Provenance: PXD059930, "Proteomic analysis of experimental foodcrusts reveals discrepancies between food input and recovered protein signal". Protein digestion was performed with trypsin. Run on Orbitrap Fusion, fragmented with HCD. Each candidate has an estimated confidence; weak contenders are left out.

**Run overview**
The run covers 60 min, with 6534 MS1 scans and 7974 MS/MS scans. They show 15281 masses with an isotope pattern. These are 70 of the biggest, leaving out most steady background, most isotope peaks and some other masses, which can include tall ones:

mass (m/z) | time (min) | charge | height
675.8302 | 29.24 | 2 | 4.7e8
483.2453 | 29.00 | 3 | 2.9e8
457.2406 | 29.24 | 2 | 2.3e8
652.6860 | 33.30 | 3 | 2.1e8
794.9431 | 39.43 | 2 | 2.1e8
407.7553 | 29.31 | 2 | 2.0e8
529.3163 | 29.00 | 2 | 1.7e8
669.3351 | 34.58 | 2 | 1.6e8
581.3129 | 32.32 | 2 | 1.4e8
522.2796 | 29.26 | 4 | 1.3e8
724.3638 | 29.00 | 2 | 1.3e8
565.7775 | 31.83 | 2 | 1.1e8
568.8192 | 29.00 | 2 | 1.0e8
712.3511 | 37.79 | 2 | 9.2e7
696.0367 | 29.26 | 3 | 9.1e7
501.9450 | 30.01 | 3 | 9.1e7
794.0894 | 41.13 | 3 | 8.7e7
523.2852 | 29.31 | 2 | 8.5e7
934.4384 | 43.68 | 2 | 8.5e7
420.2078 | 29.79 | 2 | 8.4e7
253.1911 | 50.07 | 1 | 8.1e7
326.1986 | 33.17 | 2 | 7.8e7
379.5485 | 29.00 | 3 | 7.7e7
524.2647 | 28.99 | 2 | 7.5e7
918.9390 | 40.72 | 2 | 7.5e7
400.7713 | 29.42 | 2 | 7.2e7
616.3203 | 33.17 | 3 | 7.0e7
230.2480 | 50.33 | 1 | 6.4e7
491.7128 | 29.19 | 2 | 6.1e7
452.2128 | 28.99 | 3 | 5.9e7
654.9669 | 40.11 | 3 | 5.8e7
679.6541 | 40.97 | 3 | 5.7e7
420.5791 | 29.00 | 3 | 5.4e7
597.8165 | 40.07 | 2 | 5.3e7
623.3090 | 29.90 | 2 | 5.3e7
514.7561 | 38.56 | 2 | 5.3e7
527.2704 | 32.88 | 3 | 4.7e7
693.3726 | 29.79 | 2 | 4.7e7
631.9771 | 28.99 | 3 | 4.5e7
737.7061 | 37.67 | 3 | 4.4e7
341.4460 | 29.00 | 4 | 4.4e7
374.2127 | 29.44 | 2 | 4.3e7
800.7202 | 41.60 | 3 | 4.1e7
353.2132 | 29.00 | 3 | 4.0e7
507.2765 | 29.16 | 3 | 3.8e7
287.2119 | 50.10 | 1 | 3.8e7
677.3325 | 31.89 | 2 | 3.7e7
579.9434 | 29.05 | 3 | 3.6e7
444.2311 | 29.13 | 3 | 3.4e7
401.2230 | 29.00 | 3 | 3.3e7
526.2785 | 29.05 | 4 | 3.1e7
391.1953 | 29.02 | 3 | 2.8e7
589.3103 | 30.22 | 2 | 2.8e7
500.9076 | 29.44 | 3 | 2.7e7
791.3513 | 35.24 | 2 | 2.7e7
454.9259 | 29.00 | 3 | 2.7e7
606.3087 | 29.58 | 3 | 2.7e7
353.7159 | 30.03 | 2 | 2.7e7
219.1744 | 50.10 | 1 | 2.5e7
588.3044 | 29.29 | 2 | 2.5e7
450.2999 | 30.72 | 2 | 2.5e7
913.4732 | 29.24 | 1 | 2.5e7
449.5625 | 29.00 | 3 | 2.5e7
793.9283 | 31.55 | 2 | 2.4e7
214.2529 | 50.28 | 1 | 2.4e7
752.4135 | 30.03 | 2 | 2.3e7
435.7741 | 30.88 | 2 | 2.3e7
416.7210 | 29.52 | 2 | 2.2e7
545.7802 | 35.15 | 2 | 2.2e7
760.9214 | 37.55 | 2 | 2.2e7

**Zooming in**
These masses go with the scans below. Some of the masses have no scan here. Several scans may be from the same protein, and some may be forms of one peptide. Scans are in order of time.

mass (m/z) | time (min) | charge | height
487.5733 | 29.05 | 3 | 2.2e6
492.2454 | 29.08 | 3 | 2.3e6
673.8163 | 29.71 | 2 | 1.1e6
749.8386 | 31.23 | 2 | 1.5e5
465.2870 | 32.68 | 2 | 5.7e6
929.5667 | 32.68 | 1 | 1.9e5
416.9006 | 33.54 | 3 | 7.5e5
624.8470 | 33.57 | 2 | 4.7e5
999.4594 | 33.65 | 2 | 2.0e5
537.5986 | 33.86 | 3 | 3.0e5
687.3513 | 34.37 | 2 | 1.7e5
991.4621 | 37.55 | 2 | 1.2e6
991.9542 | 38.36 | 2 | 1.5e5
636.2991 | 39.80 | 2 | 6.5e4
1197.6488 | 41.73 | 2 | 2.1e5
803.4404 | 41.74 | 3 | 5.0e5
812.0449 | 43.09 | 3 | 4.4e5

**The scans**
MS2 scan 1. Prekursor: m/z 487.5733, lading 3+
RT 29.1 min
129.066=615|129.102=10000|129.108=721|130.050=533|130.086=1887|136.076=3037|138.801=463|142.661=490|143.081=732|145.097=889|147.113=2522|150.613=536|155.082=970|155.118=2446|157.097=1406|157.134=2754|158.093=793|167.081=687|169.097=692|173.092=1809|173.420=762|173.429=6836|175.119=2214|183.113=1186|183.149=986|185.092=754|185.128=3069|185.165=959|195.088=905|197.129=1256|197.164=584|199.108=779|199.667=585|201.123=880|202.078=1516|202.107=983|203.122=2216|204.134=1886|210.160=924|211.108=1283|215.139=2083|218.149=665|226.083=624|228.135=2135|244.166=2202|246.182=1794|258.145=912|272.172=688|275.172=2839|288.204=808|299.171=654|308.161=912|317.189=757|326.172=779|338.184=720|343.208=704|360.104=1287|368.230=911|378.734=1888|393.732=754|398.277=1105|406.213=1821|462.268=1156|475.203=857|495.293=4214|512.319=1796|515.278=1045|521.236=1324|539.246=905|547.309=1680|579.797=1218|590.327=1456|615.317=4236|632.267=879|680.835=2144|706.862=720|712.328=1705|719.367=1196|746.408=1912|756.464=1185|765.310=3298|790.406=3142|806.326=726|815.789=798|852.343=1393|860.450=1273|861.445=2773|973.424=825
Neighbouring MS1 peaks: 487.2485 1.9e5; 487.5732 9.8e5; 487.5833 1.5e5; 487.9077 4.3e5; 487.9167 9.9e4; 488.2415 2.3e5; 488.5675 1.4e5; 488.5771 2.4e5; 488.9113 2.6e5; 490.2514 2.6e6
Peak identities:
y1 +K 147.113
y2 +G 204.134
y3 +A 275.172
y4 +M 406.213
y5 +D 521.236
y7 +DE 765.310
y8 +S 852.343
y9++ +P 475.203
b4 398.277
b5 +N 512.319
y1-H2O 129.102
y1-NH3 130.086
y3-NH3 258.145
y6-H2O 632.267
b2-H2O 210.160
b5-NH3 495.293
internal-DED 360.104
Ranked matches:
1) KVLGNPSDEDMAGK, 0.99
From: a variant or close relative of Myosin light chain 1-1 (LOC100194662, B5DH12, Salmo salar)

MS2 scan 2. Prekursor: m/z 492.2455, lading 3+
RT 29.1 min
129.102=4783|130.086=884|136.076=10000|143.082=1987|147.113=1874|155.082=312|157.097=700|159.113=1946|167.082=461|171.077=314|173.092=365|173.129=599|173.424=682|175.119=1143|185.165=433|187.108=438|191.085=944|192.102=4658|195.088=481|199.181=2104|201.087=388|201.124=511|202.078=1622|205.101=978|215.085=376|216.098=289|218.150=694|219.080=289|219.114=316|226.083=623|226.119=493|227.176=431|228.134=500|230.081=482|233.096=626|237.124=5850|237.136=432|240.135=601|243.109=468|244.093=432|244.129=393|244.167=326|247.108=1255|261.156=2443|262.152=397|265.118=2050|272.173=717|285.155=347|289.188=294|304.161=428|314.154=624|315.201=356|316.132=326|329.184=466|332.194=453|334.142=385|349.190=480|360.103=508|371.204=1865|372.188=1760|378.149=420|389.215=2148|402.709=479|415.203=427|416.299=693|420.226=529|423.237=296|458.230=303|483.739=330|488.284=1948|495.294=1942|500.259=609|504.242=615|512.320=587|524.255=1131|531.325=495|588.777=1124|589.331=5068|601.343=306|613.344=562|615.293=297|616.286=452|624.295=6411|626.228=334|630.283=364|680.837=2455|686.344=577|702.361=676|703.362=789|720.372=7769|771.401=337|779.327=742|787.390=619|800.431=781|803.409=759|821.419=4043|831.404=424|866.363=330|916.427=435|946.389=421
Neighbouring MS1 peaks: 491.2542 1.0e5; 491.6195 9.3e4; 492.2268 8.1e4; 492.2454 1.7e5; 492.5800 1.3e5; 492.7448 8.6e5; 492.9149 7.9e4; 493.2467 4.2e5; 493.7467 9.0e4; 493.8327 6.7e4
Peak identities:
y1 +K 147.113
y2 +A 218.150
y3 +A 289.188
y4 +M 420.226
y7 +DED 779.327
y8 +S 866.363
b5 512.320
y1-H2O 129.102
y1-NH3 130.086
y2-NH3 201.124
y9-NH3 946.389
b5-NH3 495.294
Ranked matches:
1) KVLGNPSDEDMAAK, 0.90
From: Myosin light chain 1-1 (LOC100194662, B5DH12, Salmo salar)

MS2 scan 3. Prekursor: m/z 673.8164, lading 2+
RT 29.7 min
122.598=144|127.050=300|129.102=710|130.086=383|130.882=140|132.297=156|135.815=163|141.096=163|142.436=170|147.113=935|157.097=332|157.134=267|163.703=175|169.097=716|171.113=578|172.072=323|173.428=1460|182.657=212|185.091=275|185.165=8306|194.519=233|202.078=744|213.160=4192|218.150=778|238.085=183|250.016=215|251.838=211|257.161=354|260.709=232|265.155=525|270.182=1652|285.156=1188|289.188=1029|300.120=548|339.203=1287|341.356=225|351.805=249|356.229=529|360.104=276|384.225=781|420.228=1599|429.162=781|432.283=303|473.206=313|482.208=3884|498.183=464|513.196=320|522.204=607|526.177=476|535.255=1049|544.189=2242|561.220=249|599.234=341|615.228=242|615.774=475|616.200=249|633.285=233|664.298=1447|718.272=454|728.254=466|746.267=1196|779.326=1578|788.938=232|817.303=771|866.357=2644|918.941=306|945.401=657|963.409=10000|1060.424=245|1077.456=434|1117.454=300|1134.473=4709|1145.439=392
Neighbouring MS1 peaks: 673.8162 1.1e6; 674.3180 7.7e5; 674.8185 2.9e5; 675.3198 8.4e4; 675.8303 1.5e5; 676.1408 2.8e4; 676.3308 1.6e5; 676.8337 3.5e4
Against scan 2, this peptide measures about 128.10 Da lighter. Shared peaks include scan 2's y1, y2, y3, y4, y7 and y8. Moved by the same mass: that scan's b5 to 384.225 (b4 here).
Peak identities:
y1 +K 147.113
y2 +A 218.150
y3 +A 289.188
y4 +M 420.228
y5 +D 535.255
y6 +E 664.298
y7 +D 779.326
y8 +S 866.357
y9 +P 963.409
y9++ 482.208
y10 +N 1077.456
y11 +G 1134.473
b2 +VL 213.160
b3 +G 270.182
b4 +N 384.225
y1-H2O 129.102
y1-NH3 130.086
y9-H2O 945.401
y9-H2O++ 473.206
y10-NH3 1060.424
y11-NH3 1117.454
y12-NH3++ 615.774
a2 185.165
a4 356.229
internal-PS-CO 157.097
internal-LG 171.113
internal-GN 172.072
internal-PS 185.091
internal-LGN 285.156
internal-PSD 300.120
internal-DED 360.104
internal-PSDE 429.162
internal-PSDED 544.189
Ranked matches:
1) VLGNPSDEDMAAK, 0.99
From: Myosin light chain 1-1 (LOC100194662, B5DH12, Salmo salar)

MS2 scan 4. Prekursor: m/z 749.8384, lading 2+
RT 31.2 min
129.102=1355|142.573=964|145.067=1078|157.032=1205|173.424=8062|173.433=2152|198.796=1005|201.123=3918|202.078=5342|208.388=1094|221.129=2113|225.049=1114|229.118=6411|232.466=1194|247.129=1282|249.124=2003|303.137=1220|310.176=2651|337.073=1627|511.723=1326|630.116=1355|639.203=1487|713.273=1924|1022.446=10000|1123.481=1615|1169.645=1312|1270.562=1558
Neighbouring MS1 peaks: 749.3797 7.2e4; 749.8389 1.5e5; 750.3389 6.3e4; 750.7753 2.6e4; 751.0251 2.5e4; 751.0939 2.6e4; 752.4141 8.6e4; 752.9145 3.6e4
Peak identities:
y2 +YK 310.176
y8 1022.446
y8++ 511.723
y9 +T 1123.481
y10 +F 1270.562
b2 +VE 229.118
y1-H2O 129.102
a2 201.123
internal-FT-CO 221.129
internal-FT 249.124
internal-PDQQED 713.273
Ranked matches:
1) VEFTPDQQEDYK, 0.90
From: Myosin light chain 1-1 (LOC100194662, B5DH12, Salmo salar)

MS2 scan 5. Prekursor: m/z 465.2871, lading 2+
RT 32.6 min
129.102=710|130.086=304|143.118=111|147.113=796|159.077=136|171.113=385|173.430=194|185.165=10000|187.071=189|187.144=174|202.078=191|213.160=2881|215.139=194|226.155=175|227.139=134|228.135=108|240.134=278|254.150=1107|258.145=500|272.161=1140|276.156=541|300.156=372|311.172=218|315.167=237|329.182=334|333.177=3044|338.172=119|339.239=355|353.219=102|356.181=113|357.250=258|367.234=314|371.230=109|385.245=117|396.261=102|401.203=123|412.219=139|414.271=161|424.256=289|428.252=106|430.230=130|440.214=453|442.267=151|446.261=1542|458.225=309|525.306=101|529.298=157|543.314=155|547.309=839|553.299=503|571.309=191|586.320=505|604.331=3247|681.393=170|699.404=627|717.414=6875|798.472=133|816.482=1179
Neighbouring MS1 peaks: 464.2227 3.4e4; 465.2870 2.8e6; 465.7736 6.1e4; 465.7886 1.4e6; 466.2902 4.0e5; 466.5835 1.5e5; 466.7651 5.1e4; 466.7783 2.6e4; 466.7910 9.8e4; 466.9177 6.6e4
Peak identities:
y1 +K 147.113
y2 +E 276.156
y3 +G 333.177
y4 +L 446.261
y5 +T 547.309
y6 +G 604.331
y7 +L 717.414
y8 +V 816.482
b2 +IV 213.160
y1-H2O 129.102
y1-NH3 130.086
y2-H2O 258.145
y3-H2O 315.167
y4-H2O 428.252
y5-H2O 529.298
y6-H2O 586.320
y7-H2O 699.404
y8-H2O 798.472
a2 185.165
internal-LG-CO 143.118
internal-GT 159.077
internal-LG 171.113
internal-GE 187.071
internal-TL-CO 187.144
internal-TL 215.139
internal-LGT-H2O 254.150
internal-LGT 272.161
internal-LGE 300.156
internal-GTLG 329.182
internal-VLGT 371.230
internal-LGTL 385.245
internal-TLGE 401.203
Ranked matches:
1) IVLGTLGEK, 0.99
From: Myosin light chain 1-1 (LOC100194662, B5DH12, Salmo salar)

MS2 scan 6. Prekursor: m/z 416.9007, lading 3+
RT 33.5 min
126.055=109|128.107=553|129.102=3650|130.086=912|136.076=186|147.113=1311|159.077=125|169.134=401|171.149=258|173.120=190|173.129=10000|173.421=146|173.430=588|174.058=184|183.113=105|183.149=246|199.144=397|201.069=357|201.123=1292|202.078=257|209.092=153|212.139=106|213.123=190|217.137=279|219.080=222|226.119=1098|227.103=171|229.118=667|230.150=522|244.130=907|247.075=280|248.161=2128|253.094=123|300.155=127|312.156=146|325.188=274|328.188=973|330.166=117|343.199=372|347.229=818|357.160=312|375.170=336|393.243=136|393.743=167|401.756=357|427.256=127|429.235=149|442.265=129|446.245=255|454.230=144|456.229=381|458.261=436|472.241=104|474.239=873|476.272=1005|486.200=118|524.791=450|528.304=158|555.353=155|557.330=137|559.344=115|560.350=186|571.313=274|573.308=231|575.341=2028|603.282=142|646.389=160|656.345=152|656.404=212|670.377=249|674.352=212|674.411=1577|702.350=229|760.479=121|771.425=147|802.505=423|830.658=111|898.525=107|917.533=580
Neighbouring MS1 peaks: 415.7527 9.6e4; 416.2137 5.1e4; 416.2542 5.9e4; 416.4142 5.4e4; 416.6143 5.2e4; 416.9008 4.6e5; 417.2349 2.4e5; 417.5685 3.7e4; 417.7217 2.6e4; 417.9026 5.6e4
Peak identities:
y1 +K 147.113
y2 +T 248.161
y3 +V 347.229
y4 +E 476.272
y5 +V 575.341
y6 +V 674.411
y7 +K 802.505
y7++ 401.756
y8 +D 917.533
y9++ +M 524.791
b2 +SL 201.123
b6 674.352
y1-H2O 129.102
y1-NH3 130.086
y2-H2O 230.150
y4-H2O 458.261
y5-H2O 557.330
y6-H2O 656.404
y7-NH3++ 393.243
b2-H2O 183.113
b6-H2O 656.345
a2 173.129
internal-VV-CO 171.149
internal-VV 199.144
internal-MD-CO 219.080
internal-VE 229.118
internal-DK 244.130
internal-MD 247.075
internal-EVT-H2O 312.156
internal-VVE 328.188
internal-EVT 330.166
internal-DKV 343.199
internal-MDK 375.170
internal-VVEV 427.256
internal-VEVT 429.235
internal-DKVV 442.265
internal-MDKV 474.239
Ranked matches:
1) SLMDKVVEVTK, 0.99
From: Phosphoglycerate kinase (pgk1, B5DFX8, Salmo salar)

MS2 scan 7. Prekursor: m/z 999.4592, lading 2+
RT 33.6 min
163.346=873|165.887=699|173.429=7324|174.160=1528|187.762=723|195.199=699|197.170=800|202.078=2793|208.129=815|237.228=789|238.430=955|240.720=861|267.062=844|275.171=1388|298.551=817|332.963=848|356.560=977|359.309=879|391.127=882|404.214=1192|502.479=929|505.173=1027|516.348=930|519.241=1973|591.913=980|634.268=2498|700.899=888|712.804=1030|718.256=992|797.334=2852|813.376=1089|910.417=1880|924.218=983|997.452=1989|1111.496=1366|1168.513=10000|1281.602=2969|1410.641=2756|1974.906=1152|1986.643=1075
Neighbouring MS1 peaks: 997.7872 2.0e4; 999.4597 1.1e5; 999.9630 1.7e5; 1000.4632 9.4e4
Peak identities:
y3 +GAK 275.171
y4 +E 404.214
y5 +D 519.241
y6 +D 634.268
y7 +Y 797.334
y8 +L 910.417
y9 +S 997.452
y10 +N 1111.496
y11 +G 1168.513
y12 +I 1281.602
y13 +E 1410.641
b7-NH3 813.376
internal-NM[Oxidation]E 391.127
internal-NNM[Oxidation]E 505.173
Ranked matches:
1) VLNNM[Oxidation]EIGNSLYDDEGAK, 0.99
From: Phosphoglycerate kinase (pgk1, B5DFX8, Salmo salar)

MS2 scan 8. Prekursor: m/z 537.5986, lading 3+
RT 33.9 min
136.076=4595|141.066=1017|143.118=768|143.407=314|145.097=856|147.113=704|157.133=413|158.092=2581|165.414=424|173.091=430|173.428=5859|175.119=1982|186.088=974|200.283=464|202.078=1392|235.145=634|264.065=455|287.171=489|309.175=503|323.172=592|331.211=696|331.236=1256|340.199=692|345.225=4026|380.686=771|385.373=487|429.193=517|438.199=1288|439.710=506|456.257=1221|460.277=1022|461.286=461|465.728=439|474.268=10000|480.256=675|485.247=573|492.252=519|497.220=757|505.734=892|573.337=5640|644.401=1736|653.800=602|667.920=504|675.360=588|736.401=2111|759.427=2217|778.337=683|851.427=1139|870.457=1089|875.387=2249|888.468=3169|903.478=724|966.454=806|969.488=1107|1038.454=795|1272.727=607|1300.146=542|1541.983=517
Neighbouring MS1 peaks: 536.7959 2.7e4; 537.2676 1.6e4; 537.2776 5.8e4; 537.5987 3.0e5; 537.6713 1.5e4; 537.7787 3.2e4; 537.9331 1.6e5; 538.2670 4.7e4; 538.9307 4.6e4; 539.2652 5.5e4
Peak identities:
y1 +R 175.119
y3 +GL 345.225
y4 +E 474.268
y5 +V 573.337
y5++ 287.171
y6 +Y 736.401
y7 +D 851.427
y8 +D 966.454
b3 +PNK 340.199
b6++ +GTF 323.172
b7++ +D 380.686
b8 +D 875.387
b8++ 438.199
b9 +Y 1038.454
y1-NH3 158.092
y4-H2O 456.257
b5-H2O 480.256
b8-H2O++ 429.193
immonium Y 136.076
Ranked matches:
1) PNKGTFDDYVEGLR, 0.99
From: Myosin light chain 1-1 (LOC100194662, B5DH12, Salmo salar)

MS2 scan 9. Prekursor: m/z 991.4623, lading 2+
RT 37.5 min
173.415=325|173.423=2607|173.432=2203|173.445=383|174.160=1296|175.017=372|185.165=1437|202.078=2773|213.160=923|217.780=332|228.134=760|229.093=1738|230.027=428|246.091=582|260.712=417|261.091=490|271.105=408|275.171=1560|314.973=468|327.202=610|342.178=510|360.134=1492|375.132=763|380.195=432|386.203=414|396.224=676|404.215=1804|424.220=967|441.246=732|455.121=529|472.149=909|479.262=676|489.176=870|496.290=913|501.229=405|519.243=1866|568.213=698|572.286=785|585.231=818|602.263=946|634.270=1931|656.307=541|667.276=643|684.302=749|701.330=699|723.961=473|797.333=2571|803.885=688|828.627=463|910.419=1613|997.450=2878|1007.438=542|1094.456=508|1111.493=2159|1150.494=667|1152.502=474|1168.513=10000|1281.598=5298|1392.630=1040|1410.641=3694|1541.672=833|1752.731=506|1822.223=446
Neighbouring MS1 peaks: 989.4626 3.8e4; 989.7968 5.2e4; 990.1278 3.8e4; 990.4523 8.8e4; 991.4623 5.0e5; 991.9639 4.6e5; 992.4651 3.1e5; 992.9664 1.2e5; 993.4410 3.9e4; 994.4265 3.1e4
Relative to scan 7, this peptide measures about 15.99 Da lighter. Recurring here: that scan's y6, y7, y8, y9, y10, y11, y12 and y13.
Peak identities:
y3 +GAK 275.171
y4 +E 404.215
y5 +D 519.243
y6 +D 634.270
y7 +Y 797.333
y8 +L 910.419
y9 +S 997.450
y10 +N 1111.493
y11 +G 1168.513
y12 +I 1281.598
y13 +E 1410.641
y14 +M 1541.672
b2 +VL 213.160
b3 +N 327.202
b4 +N 441.246
b5 +M 572.286
b6 +E 701.330
y4-H2O 386.203
y5-H2O 501.229
y10-NH3 1094.456
y11-H2O 1150.494
y13-H2O 1392.630
y16-NH3 1752.731
b4-NH3 424.220
b6-NH3 684.302
a2 185.165
internal-LN 228.134
internal-NN 229.093
internal-NM 246.091
internal-ME 261.091
internal-LNN 342.178
internal-NNM 360.134
internal-NME 375.132
internal-NNME 489.176
Ranked matches:
1) VLNNMEIGNSLYDDEGAK, 0.99
From: Phosphoglycerate kinase (pgk1, B5DFX8, Salmo salar)

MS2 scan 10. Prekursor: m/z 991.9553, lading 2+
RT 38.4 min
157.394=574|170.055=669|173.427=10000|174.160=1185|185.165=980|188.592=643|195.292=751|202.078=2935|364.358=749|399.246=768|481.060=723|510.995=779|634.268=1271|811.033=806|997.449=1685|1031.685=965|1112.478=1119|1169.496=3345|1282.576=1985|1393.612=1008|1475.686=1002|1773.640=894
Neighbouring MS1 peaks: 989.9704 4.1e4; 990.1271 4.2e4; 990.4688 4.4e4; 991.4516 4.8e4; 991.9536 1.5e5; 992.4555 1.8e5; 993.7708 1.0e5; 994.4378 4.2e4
Relative to scan 9, the neutral mass is about 0.99 Da heavier. Shared peaks include scan 9's y6 and y9. Shifted by that mass: that scan's y10 to 1112.478, y11 to 1169.496, y12 to 1282.576.
Peak identities:
y6 634.268
y9 +SLY 997.449
y10 +N[Deamidated] 1112.478
y11 +G 1169.496
y12 +I 1282.576
y13-H2O 1393.612
a2 185.165
Ranked matches:
1) VLNNMEIGN[Deamidated]SLYDDEGAK, 0.90
From: Phosphoglycerate kinase (pgk1, B5DFX8, Salmo salar)

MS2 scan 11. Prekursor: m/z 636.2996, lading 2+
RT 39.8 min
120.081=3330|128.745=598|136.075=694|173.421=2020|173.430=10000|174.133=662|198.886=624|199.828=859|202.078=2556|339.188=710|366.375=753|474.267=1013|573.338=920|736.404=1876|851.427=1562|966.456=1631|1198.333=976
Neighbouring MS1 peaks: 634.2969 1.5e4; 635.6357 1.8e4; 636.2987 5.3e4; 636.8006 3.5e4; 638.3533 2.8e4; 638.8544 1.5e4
Compared with scan 8, this peptide measures about 339.19 Da lighter. The peaks in common include scan 8's y4, y5, y6, y7 and y8.
Peak identities:
y4 474.267
y5 +V 573.338
y6 +Y 736.404
y7 +D 851.427
y8 +D 966.456
immonium F 120.081
immonium Y 136.075
Ranked matches:
1) GTFDDYVEGLR, 0.99
From: Myosin light chain 1-1 (LOC100194662, B5DH12, Salmo salar)

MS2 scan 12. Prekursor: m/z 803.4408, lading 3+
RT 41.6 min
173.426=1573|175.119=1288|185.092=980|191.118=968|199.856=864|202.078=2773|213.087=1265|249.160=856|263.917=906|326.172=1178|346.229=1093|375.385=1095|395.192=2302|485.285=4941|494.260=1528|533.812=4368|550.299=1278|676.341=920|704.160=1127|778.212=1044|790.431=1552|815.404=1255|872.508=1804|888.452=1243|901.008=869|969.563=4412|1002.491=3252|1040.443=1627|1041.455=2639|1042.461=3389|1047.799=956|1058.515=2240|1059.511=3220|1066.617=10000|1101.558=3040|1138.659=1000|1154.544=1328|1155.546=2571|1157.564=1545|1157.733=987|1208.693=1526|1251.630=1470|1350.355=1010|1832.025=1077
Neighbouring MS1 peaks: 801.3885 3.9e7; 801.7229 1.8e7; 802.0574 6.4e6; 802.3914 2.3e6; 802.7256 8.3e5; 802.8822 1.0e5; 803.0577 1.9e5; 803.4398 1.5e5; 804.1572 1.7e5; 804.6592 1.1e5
Peak identities:
y8 872.508
y9 +P 969.563
y9++ 485.285
y10 +P 1066.617
y10++ 533.812
y12 +AA 1208.693
b7 550.299
b11 1002.491
b12 +V 1101.558
internal-PEV 326.172
internal-PAPE 395.192
Ranked matches:
1) AAAPAPAPEPEVVAAPPPLDLSTVK, 0.90
From: a variant or close relative of Myosin light chain 1-1 (LOC100194662, B5DH12, Salmo salar)

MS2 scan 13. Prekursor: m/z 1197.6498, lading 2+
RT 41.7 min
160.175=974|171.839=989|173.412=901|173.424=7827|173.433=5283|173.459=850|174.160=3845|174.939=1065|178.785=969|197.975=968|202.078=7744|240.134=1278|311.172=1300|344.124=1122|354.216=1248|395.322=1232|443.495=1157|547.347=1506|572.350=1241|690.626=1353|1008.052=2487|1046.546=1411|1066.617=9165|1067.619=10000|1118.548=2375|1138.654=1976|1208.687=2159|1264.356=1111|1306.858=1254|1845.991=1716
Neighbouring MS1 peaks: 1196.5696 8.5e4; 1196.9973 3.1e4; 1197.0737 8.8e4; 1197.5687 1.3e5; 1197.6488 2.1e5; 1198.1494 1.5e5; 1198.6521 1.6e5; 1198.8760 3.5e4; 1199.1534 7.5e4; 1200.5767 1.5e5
Peak identities:
y5 547.347
y10 1066.617
y12 +AA 1208.687
b4 311.172
y10 iso1 1067.619
Ranked matches:
1) AAAPAPAPEPDVVAAPPPLDLSTVK, 0.60
From: Myosin light chain 1-1 (LOC100194662, B5DH12, Salmo salar), if the peptide is right

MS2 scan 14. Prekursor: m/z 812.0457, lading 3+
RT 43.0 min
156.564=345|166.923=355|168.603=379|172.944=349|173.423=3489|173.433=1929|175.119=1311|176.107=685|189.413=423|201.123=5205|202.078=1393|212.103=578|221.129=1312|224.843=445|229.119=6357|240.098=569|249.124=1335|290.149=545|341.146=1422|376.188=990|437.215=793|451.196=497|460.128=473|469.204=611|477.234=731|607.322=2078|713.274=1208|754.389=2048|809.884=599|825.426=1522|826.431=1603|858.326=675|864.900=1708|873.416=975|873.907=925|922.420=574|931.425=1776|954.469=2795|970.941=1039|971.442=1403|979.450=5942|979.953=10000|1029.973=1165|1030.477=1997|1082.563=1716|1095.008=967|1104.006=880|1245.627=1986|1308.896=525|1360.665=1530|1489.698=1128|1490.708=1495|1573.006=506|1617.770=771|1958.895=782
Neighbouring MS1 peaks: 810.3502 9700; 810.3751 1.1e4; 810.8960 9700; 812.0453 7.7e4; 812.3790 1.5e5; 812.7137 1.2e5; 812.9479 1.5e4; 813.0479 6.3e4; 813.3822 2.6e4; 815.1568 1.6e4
Against scan 4, the neutral mass is about 935.45 Da heavier. Recurring here: scan 4's b2. Shifted by that mass, divided by the ion's charge: that scan's y2 to 1245.627 (y10 here), y8++ to 979.450 (y16++ here).
Peak identities:
y1 +R 175.119
y2 +D 290.149
y3 +F 437.215
y5 +GL 607.322
y6 +F 754.389
y7 +A 825.426
y8 +E 954.469
y9 +K 1082.563
y10 +Y 1245.627
y11 +D 1360.665
y12 +E 1489.698
y13 +Q 1617.770
y14++ +Q 873.416
y16++ +PD 979.450
y17++ +T 1029.973
b2 +VE 229.119
b3 +F 376.188
b4 +T 477.234
y14-NH3++ 864.900
y15-NH3++ 922.420
y16-NH3++ 970.941
a2 201.123
internal-FT-CO 221.129
internal-FT 249.124
internal-PDQ 341.146
internal-PDQQ 469.204
internal-PDQQED 713.274
y7 iso1 826.431
y16-NH3++ iso1 971.442
y16++ iso1 979.953
y17++ iso1 1030.477
y12 iso1 1490.708
Ranked matches:
1) VEFTPDQQEDYKEAFGLFDR, 0.99
From: Myosin light chain 1-1 (LOC100194662, B5DH12, Salmo salar)

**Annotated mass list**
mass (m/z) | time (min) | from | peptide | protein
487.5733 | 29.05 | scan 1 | KVLGNPSDEDMAGK | a variant or close relative of Myosin light chain 1-1 (B5DH12)
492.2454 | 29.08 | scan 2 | KVLGNPSDEDMAAK | Myosin light chain 1-1 (B5DH12)
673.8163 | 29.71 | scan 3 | VLGNPSDEDMAAK | Myosin light chain 1-1 (B5DH12)
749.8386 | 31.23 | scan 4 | VEFTPDQQEDYK | Myosin light chain 1-1 (B5DH12)
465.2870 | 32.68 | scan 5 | IVLGTLGEK | Myosin light chain 1-1 (B5DH12)
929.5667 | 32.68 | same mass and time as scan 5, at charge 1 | IVLGTLGEK | Myosin light chain 1-1 (B5DH12)
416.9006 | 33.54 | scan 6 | SLMDKVVEVTK | pgk1
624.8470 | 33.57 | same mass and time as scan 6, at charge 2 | SLMDKVVEVTK | pgk1
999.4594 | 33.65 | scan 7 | VLNNM[Oxidation]EIGNSLYDDEGAK | pgk1
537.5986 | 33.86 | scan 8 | PNKGTFDDYVEGLR | Myosin light chain 1-1 (B5DH12)
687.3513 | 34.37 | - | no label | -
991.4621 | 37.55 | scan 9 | VLNNMEIGNSLYDDEGAK | pgk1
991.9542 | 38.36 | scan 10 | VLNNMEIGN[Deamidated]SLYDDEGAK | pgk1
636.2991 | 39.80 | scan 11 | GTFDDYVEGLR | Myosin light chain 1-1 (B5DH12)
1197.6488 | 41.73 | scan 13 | AAAPAPAPEPDVVAAPPPLDLSTVK (uncertain) | Myosin light chain 1-1 (B5DH12), if the peptide is right
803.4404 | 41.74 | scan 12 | AAAPAPAPEPEVVAAPPPLDLSTVK | a variant or close relative of Myosin light chain 1-1 (B5DH12)
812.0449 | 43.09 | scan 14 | VEFTPDQQEDYKEAFGLFDR | Myosin light chain 1-1 (B5DH12)

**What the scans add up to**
- Scans 1, 2, 3, 4, 5, 8, 11, 12 and 14: 9 peptides of Myosin light chain 1-1 (LOC100194662, B5DH12, Salmo salar) or of its close relatives. Scan 13 may belong here too.
- Scans 6, 7, 9 and 10: 2 peptides of Phosphoglycerate kinase (pgk1, B5DFX8, Salmo salar). These scans cover residues 247-264 and 354-364 of its 417 residues.